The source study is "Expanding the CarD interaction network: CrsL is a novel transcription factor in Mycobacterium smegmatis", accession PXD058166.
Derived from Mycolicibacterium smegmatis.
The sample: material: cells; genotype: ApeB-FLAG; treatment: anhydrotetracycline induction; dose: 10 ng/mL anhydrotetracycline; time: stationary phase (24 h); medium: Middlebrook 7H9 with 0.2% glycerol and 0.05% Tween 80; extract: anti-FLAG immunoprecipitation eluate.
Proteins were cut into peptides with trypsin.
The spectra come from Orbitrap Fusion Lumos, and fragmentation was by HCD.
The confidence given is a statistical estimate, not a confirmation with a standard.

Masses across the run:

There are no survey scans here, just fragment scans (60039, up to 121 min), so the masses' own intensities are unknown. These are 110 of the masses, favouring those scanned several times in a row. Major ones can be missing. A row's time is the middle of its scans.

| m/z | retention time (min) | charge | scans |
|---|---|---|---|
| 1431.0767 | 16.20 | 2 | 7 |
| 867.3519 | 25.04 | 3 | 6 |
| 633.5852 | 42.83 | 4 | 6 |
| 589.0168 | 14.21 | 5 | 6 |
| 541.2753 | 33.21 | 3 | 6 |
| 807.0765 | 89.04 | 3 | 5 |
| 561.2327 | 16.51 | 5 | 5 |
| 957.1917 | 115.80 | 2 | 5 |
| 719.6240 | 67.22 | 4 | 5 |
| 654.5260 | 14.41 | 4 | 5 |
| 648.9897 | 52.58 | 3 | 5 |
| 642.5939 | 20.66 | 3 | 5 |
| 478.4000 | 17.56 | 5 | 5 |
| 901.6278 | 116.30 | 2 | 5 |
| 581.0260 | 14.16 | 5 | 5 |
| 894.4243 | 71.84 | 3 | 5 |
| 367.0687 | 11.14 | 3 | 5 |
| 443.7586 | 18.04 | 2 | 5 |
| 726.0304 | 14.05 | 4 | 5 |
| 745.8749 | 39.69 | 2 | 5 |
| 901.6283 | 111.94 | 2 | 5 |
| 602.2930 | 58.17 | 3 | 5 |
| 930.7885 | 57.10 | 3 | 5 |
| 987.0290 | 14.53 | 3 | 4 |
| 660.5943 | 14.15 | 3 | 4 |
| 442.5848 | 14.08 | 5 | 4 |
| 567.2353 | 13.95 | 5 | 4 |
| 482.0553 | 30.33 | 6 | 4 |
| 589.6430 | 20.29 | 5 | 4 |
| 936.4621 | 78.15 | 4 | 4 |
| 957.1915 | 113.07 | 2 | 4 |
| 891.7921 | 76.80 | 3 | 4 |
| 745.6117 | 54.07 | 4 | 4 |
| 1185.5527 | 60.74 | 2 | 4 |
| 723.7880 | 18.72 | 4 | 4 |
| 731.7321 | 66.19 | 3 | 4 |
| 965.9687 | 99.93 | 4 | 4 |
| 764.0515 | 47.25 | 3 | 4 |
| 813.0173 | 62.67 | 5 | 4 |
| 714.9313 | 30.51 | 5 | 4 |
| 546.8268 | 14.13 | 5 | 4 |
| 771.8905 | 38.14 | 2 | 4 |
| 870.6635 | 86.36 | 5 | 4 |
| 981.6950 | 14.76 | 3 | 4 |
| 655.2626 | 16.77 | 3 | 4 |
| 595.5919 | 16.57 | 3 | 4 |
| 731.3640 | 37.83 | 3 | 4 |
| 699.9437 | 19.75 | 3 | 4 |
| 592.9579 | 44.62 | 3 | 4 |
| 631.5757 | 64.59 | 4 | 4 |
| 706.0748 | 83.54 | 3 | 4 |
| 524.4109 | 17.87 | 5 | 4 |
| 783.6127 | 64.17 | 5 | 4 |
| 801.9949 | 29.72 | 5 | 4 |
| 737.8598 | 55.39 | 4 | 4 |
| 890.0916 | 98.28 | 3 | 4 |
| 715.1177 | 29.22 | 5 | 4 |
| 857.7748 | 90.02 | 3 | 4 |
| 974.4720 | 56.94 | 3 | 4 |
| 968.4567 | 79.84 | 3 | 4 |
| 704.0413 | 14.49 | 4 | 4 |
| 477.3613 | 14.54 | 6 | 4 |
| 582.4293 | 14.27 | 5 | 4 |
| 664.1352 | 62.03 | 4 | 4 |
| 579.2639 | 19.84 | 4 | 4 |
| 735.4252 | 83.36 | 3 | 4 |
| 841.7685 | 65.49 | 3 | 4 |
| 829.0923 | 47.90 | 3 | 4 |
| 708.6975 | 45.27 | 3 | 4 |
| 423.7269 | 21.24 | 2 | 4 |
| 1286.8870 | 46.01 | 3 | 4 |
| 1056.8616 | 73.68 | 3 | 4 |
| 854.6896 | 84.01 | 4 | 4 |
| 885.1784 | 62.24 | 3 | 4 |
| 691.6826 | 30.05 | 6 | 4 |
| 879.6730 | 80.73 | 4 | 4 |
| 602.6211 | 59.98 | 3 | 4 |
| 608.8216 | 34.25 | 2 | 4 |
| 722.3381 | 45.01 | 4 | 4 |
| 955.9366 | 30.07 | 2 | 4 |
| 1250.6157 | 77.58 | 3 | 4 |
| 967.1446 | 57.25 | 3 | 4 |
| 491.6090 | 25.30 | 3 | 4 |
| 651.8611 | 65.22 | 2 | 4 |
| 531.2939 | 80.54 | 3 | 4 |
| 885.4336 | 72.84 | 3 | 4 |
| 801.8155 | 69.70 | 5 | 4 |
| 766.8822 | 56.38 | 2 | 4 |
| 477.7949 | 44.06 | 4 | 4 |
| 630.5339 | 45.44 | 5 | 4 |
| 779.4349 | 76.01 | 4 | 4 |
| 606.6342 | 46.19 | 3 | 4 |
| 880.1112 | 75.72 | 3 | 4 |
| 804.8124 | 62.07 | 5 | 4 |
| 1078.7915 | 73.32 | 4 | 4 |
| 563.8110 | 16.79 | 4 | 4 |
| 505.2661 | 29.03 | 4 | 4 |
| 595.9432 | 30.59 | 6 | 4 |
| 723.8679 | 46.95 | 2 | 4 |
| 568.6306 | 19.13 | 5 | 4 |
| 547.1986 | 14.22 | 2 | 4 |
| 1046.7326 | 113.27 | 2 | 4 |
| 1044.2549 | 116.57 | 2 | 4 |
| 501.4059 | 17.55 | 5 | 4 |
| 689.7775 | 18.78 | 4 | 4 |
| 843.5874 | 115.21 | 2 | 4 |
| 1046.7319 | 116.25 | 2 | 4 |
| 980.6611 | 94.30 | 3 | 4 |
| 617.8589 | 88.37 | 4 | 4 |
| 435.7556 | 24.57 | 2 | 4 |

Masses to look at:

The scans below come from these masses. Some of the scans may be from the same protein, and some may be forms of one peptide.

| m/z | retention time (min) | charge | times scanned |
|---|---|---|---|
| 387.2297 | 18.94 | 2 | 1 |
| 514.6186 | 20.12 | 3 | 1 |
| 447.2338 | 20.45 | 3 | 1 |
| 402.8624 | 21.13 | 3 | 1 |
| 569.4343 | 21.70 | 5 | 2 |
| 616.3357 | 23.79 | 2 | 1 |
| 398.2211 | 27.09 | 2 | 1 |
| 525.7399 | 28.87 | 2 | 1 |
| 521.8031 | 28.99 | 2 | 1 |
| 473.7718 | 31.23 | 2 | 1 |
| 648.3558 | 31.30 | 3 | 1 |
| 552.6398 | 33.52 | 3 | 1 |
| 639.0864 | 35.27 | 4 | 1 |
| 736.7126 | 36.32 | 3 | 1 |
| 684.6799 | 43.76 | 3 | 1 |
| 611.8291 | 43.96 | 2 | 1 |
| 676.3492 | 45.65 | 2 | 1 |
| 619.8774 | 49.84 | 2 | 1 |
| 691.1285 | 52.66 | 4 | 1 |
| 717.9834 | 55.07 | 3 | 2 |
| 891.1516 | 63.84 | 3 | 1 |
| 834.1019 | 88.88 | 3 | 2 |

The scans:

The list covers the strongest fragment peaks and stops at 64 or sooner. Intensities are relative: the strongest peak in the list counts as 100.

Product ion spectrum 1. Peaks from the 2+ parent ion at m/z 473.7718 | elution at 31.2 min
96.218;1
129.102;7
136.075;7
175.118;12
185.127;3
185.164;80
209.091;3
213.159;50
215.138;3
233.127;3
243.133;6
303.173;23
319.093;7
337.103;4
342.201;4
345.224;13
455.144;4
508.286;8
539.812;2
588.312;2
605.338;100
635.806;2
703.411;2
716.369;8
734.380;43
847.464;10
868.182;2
Peak identities: y1 +R (175.12) | y3 +GI (345.22) | y4 +Y (508.29) | y5 +P (605.34) | y5++ (303.17) | y6 +E (734.38) | y7 +L (847.46) | b2 +VL (213.16) | b3 +E (342.20) | y5-NH3 (588.31) | y6-H2O (716.37) | a2 (185.16) | int. LE-CO (215.14) | int. LE (243.13) | imm Y (136.08)
Proposed sequence: VLEPYGIR
Match probability: 99%
Alternative assignments: -

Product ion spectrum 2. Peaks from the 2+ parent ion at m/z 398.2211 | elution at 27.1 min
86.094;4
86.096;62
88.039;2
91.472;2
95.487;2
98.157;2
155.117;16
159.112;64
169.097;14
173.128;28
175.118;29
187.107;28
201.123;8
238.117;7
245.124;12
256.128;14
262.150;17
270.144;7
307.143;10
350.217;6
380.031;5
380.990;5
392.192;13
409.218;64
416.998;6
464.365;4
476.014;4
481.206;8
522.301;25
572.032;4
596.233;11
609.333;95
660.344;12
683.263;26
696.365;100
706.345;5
Peak identities: y1 +R (175.12) | y2 +S (262.15) | y3 +F (409.22) | y4 +L (522.30) | y5 +S (609.33) | y6 +S (696.37) | b2 +VS (187.11) | y2-NH3 (245.12) | y3-NH3 (392.19) | b2-H2O (169.10) | b3-H2O (256.13) | a2 (159.11) | int. SL-CO (173.13) | int. SL (201.12) | imm L/I (86.10)
Proposed sequence: VSSLFSR
Match probability: 99%
Alternative assignments: -

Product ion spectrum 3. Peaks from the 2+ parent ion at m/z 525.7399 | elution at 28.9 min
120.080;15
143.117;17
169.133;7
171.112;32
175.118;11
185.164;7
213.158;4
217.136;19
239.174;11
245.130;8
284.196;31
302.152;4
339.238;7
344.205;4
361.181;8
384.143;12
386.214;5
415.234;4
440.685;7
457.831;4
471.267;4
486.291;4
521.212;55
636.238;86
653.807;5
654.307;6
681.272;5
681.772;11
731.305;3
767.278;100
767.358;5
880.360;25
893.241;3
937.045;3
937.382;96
Peak identities: y1 +R (175.12) | y3 +GE (361.18) | y4 +C[Carbamidomethyl] (521.21) | y5 +D (636.24) | y6 +M (767.28) | y6++ (384.14) | y7 +L (880.36) | y7++ (440.69) | y8 +G (937.38) | b2 +IG (171.11) | b3 +L (284.20) | b4 +M (415.23) | a2 (143.12) | int. LM-CO (217.14) | int. LM (245.13) | int. GLM (302.15)
Proposed sequence: IGLMDC[Carbamidomethyl]GER
Match probability: 99%
Alternative assignments: -

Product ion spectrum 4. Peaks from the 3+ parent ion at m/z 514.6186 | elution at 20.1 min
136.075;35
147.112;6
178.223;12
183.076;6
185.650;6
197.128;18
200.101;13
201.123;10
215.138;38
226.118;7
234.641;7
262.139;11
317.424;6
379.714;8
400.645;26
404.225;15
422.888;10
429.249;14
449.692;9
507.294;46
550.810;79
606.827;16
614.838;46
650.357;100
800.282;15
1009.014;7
Peak identities: y7++ (379.71) | y8++ +V (429.25) | y10++ +GV (507.29) | y11++ +S (550.81) | y12++ +Q (614.84) | y13++ +A (650.36) | a2 (215.14) | int. AQ (200.10)
Proposed sequence: EIAQSGVVSVSRGPR
Match probability: 90%
Alternative assignments: -

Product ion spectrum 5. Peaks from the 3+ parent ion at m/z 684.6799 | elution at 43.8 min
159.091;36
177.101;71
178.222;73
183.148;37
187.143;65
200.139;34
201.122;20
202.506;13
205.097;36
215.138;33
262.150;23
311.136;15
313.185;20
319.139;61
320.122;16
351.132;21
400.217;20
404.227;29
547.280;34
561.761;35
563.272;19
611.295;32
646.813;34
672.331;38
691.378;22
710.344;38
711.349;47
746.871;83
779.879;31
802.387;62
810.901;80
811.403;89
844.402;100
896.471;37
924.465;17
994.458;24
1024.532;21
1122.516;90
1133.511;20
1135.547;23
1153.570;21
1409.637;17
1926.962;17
Peak identities: y2 +SR (262.15) | y8 (994.46) | y10 +GA (1122.52) | y10++ (561.76) | y11++ +V (611.30) | y12++ +A (646.81) | y14++ +SL (746.87) | y15++ +Q (810.90) | y17++ +NI (924.47) | b2 +GF (205.10) | b3 +N (319.14) | y15-NH3++ (802.39) | a2 (177.10) | int. QSLA (400.22) | y15++ iso1 (811.40)
Proposed sequence: GFNIQSLAVGATEQKDMSR
Match probability: 99%
Alternative assignments: -

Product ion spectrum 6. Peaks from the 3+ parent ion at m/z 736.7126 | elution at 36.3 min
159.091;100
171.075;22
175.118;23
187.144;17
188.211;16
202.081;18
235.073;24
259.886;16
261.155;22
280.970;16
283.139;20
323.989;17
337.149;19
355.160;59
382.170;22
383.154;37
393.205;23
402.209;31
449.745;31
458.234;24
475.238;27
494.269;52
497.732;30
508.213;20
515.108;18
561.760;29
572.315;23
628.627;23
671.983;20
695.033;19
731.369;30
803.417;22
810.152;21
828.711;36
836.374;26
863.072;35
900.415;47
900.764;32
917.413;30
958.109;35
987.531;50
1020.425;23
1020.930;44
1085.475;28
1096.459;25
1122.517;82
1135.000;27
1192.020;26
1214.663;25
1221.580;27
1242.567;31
Relative to scan 5, this peptide measures about 156.10 Da heavier. The peaks in common include scan 5's y10 and y10++. Moved by the same mass: scan 5's b3 to 475.24 (b4 here).
Peak identities: y1 +R (175.12) | y4 +DMS (508.21) | y8++ (497.73) | y10 +GA (1122.52) | y10++ (561.76) | y11 +V (1221.58) | b4 (475.24) | b7 +IQS (803.42) | b7++ (402.21) | b9 +LA (987.53) | b9++ (494.27) | b11++ +VG (572.32) | b12 +A (1214.66) | b7-H2O++ (393.21) | b8-H2O++ (449.75)
Proposed sequence: RGFNIQSLAVGATEQKDMSR
Match probability: 90%
Alternative assignments: -

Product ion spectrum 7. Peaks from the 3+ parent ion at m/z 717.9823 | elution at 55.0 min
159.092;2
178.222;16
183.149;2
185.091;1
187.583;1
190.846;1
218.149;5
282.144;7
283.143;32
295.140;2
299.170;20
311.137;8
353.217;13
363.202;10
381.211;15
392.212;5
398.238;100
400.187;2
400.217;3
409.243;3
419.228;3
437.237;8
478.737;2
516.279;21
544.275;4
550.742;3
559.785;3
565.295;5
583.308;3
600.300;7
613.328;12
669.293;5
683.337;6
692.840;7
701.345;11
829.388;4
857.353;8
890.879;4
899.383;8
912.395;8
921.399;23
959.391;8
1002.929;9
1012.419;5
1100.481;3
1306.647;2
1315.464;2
Peak identities: none made
Proposed sequence: none found

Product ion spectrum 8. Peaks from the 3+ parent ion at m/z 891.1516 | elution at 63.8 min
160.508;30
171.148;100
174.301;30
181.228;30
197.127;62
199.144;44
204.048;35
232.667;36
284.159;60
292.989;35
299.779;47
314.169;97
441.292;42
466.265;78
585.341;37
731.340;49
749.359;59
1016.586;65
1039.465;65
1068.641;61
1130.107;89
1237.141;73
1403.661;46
Peak identities: y9 (1068.64) | y10++ +T (585.34) | y21++ (1130.11) | y23++ +DV (1237.14) | b2 +VV (199.14) | b3 +D (314.17) | a2 (171.15)
Proposed sequence: VVDVSTESLTIEATGTPEKLEALLR
Match probability: 60%
Alternative assignments: -

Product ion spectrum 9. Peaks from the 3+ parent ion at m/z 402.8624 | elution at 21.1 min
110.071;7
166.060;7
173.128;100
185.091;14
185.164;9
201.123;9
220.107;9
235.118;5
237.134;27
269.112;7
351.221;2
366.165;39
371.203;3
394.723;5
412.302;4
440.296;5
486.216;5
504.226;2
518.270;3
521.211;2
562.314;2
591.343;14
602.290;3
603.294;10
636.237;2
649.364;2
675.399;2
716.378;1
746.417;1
Against scan 3, the neutral mass is about 156.10 Da heavier. Recurring here: scan 3's y4 and y5. Shifted by that mass: that scan's b3 to 440.30 (b4 here).
Peak identities: y4 (521.21) | y5 +D (636.24) | b4 (440.30) | a4 (412.30)
Proposed sequence: RIGLMDC[Carbamidomethyl]GER
Match probability: 75%
Alternative assignments: -

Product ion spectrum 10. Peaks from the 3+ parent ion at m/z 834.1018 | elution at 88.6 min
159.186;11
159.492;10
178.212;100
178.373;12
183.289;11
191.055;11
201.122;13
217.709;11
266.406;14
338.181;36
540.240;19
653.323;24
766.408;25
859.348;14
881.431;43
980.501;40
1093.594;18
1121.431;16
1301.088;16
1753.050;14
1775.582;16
Peak identities: y2 +YR (338.18) | y4 +SD (540.24) | y5 +L (653.32) | y6 +L (766.41) | y7 +D (881.43) | y8 +V (980.50) | y9 +L (1093.59) | int. IS (201.12)
Proposed sequence: ALGISPDPIEATNQLVDLLSDYR
Match probability: 90%
Alternative assignments: -

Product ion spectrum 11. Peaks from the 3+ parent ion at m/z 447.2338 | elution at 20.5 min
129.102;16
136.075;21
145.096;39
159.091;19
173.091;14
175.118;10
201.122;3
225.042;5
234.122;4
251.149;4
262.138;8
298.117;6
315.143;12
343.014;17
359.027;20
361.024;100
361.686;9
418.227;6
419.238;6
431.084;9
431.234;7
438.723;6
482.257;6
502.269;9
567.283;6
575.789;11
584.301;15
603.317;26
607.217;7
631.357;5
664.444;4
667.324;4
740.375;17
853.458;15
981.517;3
Peak identities: y1 +R (175.12) | y5 (431.23) | y6 +A (502.27) | y7 +T (603.32) | y8 +H (740.38) | y9 +L (853.46) | y10 +Q (981.52) | y11++ +W (584.30) | b2 +TA (173.09) | y8-H2O++ (361.69) | y9-H2O++ (418.23) | y10-H2O++ (482.26) | y11-NH3++ (575.79) | a2 (145.10) | int. LH (251.15) | int. WQ (315.14) | imm W (159.09)
Proposed sequence: TAWQLHTAAGGAR
Match probability: 99%
Alternative assignments: -

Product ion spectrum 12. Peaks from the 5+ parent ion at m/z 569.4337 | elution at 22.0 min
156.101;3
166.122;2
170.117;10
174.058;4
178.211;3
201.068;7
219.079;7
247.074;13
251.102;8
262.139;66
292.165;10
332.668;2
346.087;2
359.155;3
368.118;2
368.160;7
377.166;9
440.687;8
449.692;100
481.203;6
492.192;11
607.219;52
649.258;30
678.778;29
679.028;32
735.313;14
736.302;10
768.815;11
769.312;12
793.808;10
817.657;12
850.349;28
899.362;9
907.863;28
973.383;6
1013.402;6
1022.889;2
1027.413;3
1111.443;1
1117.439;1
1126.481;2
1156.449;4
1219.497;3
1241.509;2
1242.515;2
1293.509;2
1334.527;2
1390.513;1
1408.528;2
Peak identities: none made
Proposed sequence: unidentified

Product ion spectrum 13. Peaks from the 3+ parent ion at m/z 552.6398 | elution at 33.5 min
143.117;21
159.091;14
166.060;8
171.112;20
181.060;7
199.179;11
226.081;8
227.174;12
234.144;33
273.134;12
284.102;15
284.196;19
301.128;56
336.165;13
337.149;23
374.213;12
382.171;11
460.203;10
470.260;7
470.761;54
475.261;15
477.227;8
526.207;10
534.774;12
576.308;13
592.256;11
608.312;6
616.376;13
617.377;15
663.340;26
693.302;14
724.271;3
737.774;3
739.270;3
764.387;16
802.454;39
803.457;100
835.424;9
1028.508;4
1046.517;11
Peak identities: y4 (374.21) | y5 +T (475.26) | y6 +T (576.31) | y7 +S (663.34) | y8 +T (764.39) | y9 +A (835.42) | y11 +PN (1046.52) | b2 +AV (171.11) | b3 +L (284.20) | y11-H2O (1028.51) | a2 (143.12)
Proposed sequence: AVLIVNPNATSTTAAGR
Match probability: 99%
Alternative assignments: -

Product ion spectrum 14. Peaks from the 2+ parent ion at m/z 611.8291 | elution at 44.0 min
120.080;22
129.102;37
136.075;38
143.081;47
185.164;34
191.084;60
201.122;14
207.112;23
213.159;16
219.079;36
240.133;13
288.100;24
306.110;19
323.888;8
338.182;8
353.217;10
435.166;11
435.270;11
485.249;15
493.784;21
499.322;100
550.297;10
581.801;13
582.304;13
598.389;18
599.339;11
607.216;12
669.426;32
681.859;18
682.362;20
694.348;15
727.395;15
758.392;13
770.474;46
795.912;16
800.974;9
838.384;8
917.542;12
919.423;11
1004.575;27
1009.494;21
Peak identities: y5 (499.32) | y6 +V (598.39) | y7 +A (669.43) | y8 +T (770.47) | y9 +F (917.54) | y10 +S (1004.58) | b2 +SM (219.08) | b3 +S (306.11) | y1-H2O (129.10) | y10-H2O++ (493.78) | b3-H2O (288.10) | b4-H2O (435.17) | a2 (191.08) | int. AA (143.08) | int. PAA (240.13) | int. PAAL (353.22) | imm F (120.08)
Proposed sequence: SMSFTAVPAALK
Match probability: 99%
Alternative assignments: -

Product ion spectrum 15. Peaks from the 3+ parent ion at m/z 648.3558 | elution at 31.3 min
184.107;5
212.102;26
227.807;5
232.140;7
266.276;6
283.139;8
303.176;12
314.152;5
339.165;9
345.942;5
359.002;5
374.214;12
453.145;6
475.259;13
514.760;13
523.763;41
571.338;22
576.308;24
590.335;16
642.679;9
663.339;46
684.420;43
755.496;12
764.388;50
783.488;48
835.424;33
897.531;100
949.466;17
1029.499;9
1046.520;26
Compared with scan 13, this peptide measures about 287.15 Da heavier. Recurring here: scan 13's y4, y5, y6, y7, y8, y9 and y11. Shifted by that mass: that scan's b3 to 571.34 (b5 here).
Peak identities: y2 +GR (232.14) | y3 +A (303.18) | y4 +A (374.21) | y5 +T (475.26) | y6 +T (576.31) | y7 +S (663.34) | y8 +T (764.39) | y9 +A (835.42) | y10 +N (949.47) | y11 +P (1046.52) | y11++ (523.76) | b5 (571.34) | b6 +I (684.42) | b7 +V (783.49) | b8 +N (897.53) | b11++ +PNA (590.34) | y11-NH3 (1029.50) | y11-H2O++ (514.76) | a7 (755.50) | parent-NH3+++ (642.68) | int. NP-CO (184.11) | int. NP (212.10) | int. PNA (283.14)
Proposed sequence: MRAVLIVNPNATSTTAAGR
Match probability: 99%
Alternative assignments: -

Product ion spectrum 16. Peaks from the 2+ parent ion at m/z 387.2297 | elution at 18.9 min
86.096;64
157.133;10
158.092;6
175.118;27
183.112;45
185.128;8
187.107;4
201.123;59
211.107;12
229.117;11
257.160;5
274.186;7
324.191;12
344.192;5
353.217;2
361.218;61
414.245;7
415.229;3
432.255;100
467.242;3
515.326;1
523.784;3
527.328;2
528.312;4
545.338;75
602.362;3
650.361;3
Peak identities: y1 +R (175.12) | y2 +V (274.19) | y3 +S (361.22) | y4 +A (432.26) | y5 +L (545.34) | b2 +EV (229.12) | y1-NH3 (158.09) | y2-NH3 (257.16) | y3-NH3 (344.19) | y4-H2O (414.25) | y4-NH3 (415.23) | y5-H2O (527.33) | y5-NH3 (528.31) | b2-H2O (211.11) | b3-H2O (324.19) | a2 (201.12) | int. LA-CO (157.13) | int. LA (185.13) | int. SV (187.11) | imm L/I (86.10)
Proposed sequence: EVLASVR
Match probability: 99%
Alternative assignments: -

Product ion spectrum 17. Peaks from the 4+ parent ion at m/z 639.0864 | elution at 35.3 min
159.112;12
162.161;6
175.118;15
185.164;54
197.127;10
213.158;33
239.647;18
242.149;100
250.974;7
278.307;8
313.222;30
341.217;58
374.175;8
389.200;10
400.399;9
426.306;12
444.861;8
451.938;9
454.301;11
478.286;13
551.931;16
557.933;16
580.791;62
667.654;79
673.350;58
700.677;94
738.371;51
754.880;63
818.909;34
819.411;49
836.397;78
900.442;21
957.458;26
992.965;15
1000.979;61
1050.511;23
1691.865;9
Peak identities: y1 +R (175.12) | y3 +FR (478.29) | y3++ (239.65) | y6++ +PSD (389.20) | y11++ (580.79) | y13++ +GK (673.35) | y14++ +Y (754.88) | y15++ +Q (818.91) | y16++ +Y (900.44) | y17++ +N (957.46) | y18++ +S (1000.98) | y18+++ (667.65) | y19++ +V (1050.51) | y19+++ (700.68) | y20+++ +I (738.37) | b3 +AGL (242.15) | b4 +V (341.22) | b5 +I (454.30) | a4 (313.22) | a5 (426.31) | int. LV-CO (185.16) | int. LV (213.16) | y15++ iso1 (819.41)
Proposed sequence: AGLVIVSNYQYGKPGGTAPSDFRR
Match probability: 99%
Alternative assignments: -

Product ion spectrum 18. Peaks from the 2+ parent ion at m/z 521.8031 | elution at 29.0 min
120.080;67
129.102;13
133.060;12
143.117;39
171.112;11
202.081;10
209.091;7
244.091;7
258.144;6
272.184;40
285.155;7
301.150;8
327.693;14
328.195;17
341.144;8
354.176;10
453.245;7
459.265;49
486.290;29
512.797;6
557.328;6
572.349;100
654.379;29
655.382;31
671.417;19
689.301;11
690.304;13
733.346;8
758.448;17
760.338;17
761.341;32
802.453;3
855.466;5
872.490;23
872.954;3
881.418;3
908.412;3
Peak identities: y4 (459.27) | y5 +I (572.35) | y6 +V (671.42) | y7 +S (758.45) | y8 +N (872.49) | b2 +GI (171.11) | b3 +N (285.16) | y8-NH3 (855.47) | b4-H2O (354.18) | b5-H2O (453.25) | a2 (143.12) | parent-H2O++ (512.80) | int. NS (202.08) | int. NSV (301.15)
Proposed sequence: GINSVIGVQR
Match probability: 99%
Alternative assignments: -

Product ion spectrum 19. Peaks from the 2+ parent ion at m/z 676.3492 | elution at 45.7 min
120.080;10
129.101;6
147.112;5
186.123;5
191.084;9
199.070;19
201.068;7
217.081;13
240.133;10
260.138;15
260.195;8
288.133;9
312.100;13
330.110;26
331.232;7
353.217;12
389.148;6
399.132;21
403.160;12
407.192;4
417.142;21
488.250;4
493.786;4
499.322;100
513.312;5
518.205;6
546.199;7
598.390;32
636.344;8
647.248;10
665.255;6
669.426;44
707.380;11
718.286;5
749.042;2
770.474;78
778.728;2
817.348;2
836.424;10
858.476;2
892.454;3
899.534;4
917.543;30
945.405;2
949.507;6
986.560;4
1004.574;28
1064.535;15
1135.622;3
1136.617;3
Relative to scan 14, the neutral mass is about 129.04 Da heavier. Shared peaks include scan 14's y5, y6, y7, y8, y9 and y10.
Peak identities: y1 +K (147.11) | y2 +L (260.20) | y3 +A (331.23) | y5 +PA (499.32) | y6 +V (598.39) | y7 +A (669.43) | y8 +T (770.47) | y9 +F (917.54) | y10 +S (1004.57) | y11 +M (1135.62) | b2 +ES (217.08) | y1-H2O (129.10) | y9-H2O (899.53) | y10-H2O (986.56) | y10-H2O++ (493.79) | b2-H2O (199.07) | b3-H2O (330.11) | b4-H2O (417.14) | b6-H2O (665.26) | int. PAA (240.13) | int. PAAL (353.22) | int. SFTA (407.19) | imm F (120.08) | y11 iso1 (1136.62)
Proposed sequence: ESMSFTAVPAALK
Match probability: 99%
Alternative assignments: -
Probably co-isolated: TWDLEAGYIQR (2+), giving b2 (288.13) | b3 (403.16) | y5 (636.34) | y6 (707.38) | y7 (836.42) | y8 (949.51) | y9 (1064.54)

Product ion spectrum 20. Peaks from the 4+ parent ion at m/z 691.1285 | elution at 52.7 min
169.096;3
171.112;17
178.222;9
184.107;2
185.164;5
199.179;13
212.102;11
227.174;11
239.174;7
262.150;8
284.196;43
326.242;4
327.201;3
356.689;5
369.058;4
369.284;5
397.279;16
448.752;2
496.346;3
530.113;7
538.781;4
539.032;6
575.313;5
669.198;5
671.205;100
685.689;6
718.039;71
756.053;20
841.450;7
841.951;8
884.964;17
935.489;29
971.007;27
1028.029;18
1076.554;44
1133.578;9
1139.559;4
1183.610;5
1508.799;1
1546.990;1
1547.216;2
Peak identities: y2 +SR (262.15) | y5 +ALE (575.31) | y6++ +H (356.69) | y8++ +LA (448.75) | y16++ (841.45) | y17++ +S (884.96) | y18++ +T (935.49) | y19++ +A (971.01) | y20++ +N (1028.03) | y20+++ (685.69) | y21++ +P (1076.55) | y21+++ (718.04) | y22++ +N (1133.58) | y22+++ (756.05) | b2 +AV (171.11) | b3 +L (284.20) | b4 +I (397.28) | b5 +V (496.35) | a4 (369.28) | int. NP-CO (184.11) | int. LI-CO (199.18) | int. NP (212.10) | int. LI (227.17) | int. VLI (326.24) | int. IVN (327.20) | y16++ iso1 (841.95)
Proposed sequence: AVLIVNPNATSTTAAGRDLLAHALESR
Match probability: 99%
Alternative assignments: -

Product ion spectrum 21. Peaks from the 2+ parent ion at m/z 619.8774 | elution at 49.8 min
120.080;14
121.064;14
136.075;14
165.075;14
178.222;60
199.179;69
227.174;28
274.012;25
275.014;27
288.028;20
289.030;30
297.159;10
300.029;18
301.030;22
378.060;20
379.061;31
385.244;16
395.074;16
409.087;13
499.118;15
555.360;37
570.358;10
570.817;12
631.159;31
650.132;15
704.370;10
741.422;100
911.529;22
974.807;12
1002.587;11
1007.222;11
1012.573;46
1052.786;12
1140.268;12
Peak identities: y7 (741.42) | y9 +GI (911.53) | y10 +T (1012.57) | b2 +LI (227.17) | b4 +TG (385.24) | a2 (199.18)
Proposed sequence: LITGIGEPLLGR
Match probability: 90%
Alternative assignments: -

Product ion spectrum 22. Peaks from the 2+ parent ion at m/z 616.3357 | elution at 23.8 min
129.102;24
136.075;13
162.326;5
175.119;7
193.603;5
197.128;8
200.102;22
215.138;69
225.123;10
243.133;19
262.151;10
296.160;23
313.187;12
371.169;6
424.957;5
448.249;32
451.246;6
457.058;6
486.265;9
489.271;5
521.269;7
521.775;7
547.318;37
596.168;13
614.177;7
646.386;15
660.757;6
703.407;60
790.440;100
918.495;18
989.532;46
Peak identities: y1 +R (175.12) | y2 +S (262.15) | y4 +SV (448.25) | y5 +V (547.32) | y6 +V (646.39) | y7 +G (703.41) | y8 +S (790.44) | y9 +Q (918.50) | y10 +A (989.53) | b2 +EI (243.13) | y10-H2O++ (486.27) | b2-H2O (225.12) | b3-H2O (296.16) | a2 (215.14) | int. AQ (200.10) | int. IAQ (313.19)
Proposed sequence: EIAQSGVVSVSR
Match probability: 99%
Alternative assignments: -

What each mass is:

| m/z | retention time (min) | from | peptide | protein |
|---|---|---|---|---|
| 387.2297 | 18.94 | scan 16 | EVLASVR | Diacylglycerol kinase catalytic region (I7G5B6) |
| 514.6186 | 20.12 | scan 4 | EIAQSGVVSVSRGPR | ilvH |
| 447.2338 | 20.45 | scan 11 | TAWQLHTAAGGAR | Twin-arginine translocation pathway signal (I7FP48) |
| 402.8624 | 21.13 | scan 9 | RIGLMDC[Carbamidomethyl]GER (uncertain) | Diacylglycerol kinase catalytic region (I7G5B6), if the peptide is right |
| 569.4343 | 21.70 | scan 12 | unknown | - |
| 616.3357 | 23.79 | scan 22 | EIAQSGVVSVSR | ilvH |
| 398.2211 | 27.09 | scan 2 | VSSLFSR | ilvH |
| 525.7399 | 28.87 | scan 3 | IGLMDC[Carbamidomethyl]GER | Diacylglycerol kinase catalytic region (I7G5B6) |
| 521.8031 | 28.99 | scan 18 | GINSVIGVQR | Twin-arginine translocation pathway signal (I7FP48) |
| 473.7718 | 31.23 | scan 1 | VLEPYGIR | ilvH |
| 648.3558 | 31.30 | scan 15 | MRAVLIVNPNATSTTAAGR | Diacylglycerol kinase catalytic region (I7G5B6) |
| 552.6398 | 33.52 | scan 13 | AVLIVNPNATSTTAAGR | Diacylglycerol kinase catalytic region (I7G5B6) |
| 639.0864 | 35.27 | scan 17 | AGLVIVSNYQYGKPGGTAPSDFRR | Twin-arginine translocation pathway signal (I7FP48) |
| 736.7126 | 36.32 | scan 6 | RGFNIQSLAVGATEQKDMSR | ilvH |
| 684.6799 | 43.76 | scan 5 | GFNIQSLAVGATEQKDMSR | ilvH |
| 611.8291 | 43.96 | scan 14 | SMSFTAVPAALK | Diacylglycerol kinase catalytic region (I7G5B6) |
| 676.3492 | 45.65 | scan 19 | ESMSFTAVPAALK | Diacylglycerol kinase catalytic region (I7G5B6) |
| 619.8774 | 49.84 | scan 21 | LITGIGEPLLGR | Probable adenylyltransferase/sulfurtransferase MoeZ (A0QTR5) |
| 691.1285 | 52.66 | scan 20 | AVLIVNPNATSTTAAGRDLLAHALESR | Diacylglycerol kinase catalytic region (I7G5B6) |
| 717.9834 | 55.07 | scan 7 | unknown | - |
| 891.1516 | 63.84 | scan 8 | VVDVSTESLTIEATGTPEKLEALLR (uncertain) | ilvH, if the peptide is right |
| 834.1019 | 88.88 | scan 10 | ALGISPDPIEATNQLVDLLSDYR | Diacylglycerol kinase catalytic region (I7G5B6) |

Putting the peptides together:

- Scans 1, 2, 4, 5, 6 and 22: 6 peptides of Acetolactate synthase small subunit (ilvH, A0QUX7). These scans cover residues 24-50 and 142-164 of its 170 residues. Scan 8 may belong here too.
- Scans 3, 10, 13, 14, 15, 16, 19 and 20: 8 peptides of Diacylglycerol kinase catalytic region (MSMEI_1879, I7G5B6). These scans cover residues 1-29, 104-126, 134-142, 182-188 and 299-311 of its 320 residues. Scan 9 may belong here too.
- Scans 11, 17 and 18: 3 peptides of Twin-arginine translocation pathway signal (MSMEI_6634, I7FP48). These scans cover residues 95-118, 129-141 and 168-177 of its 261 residues.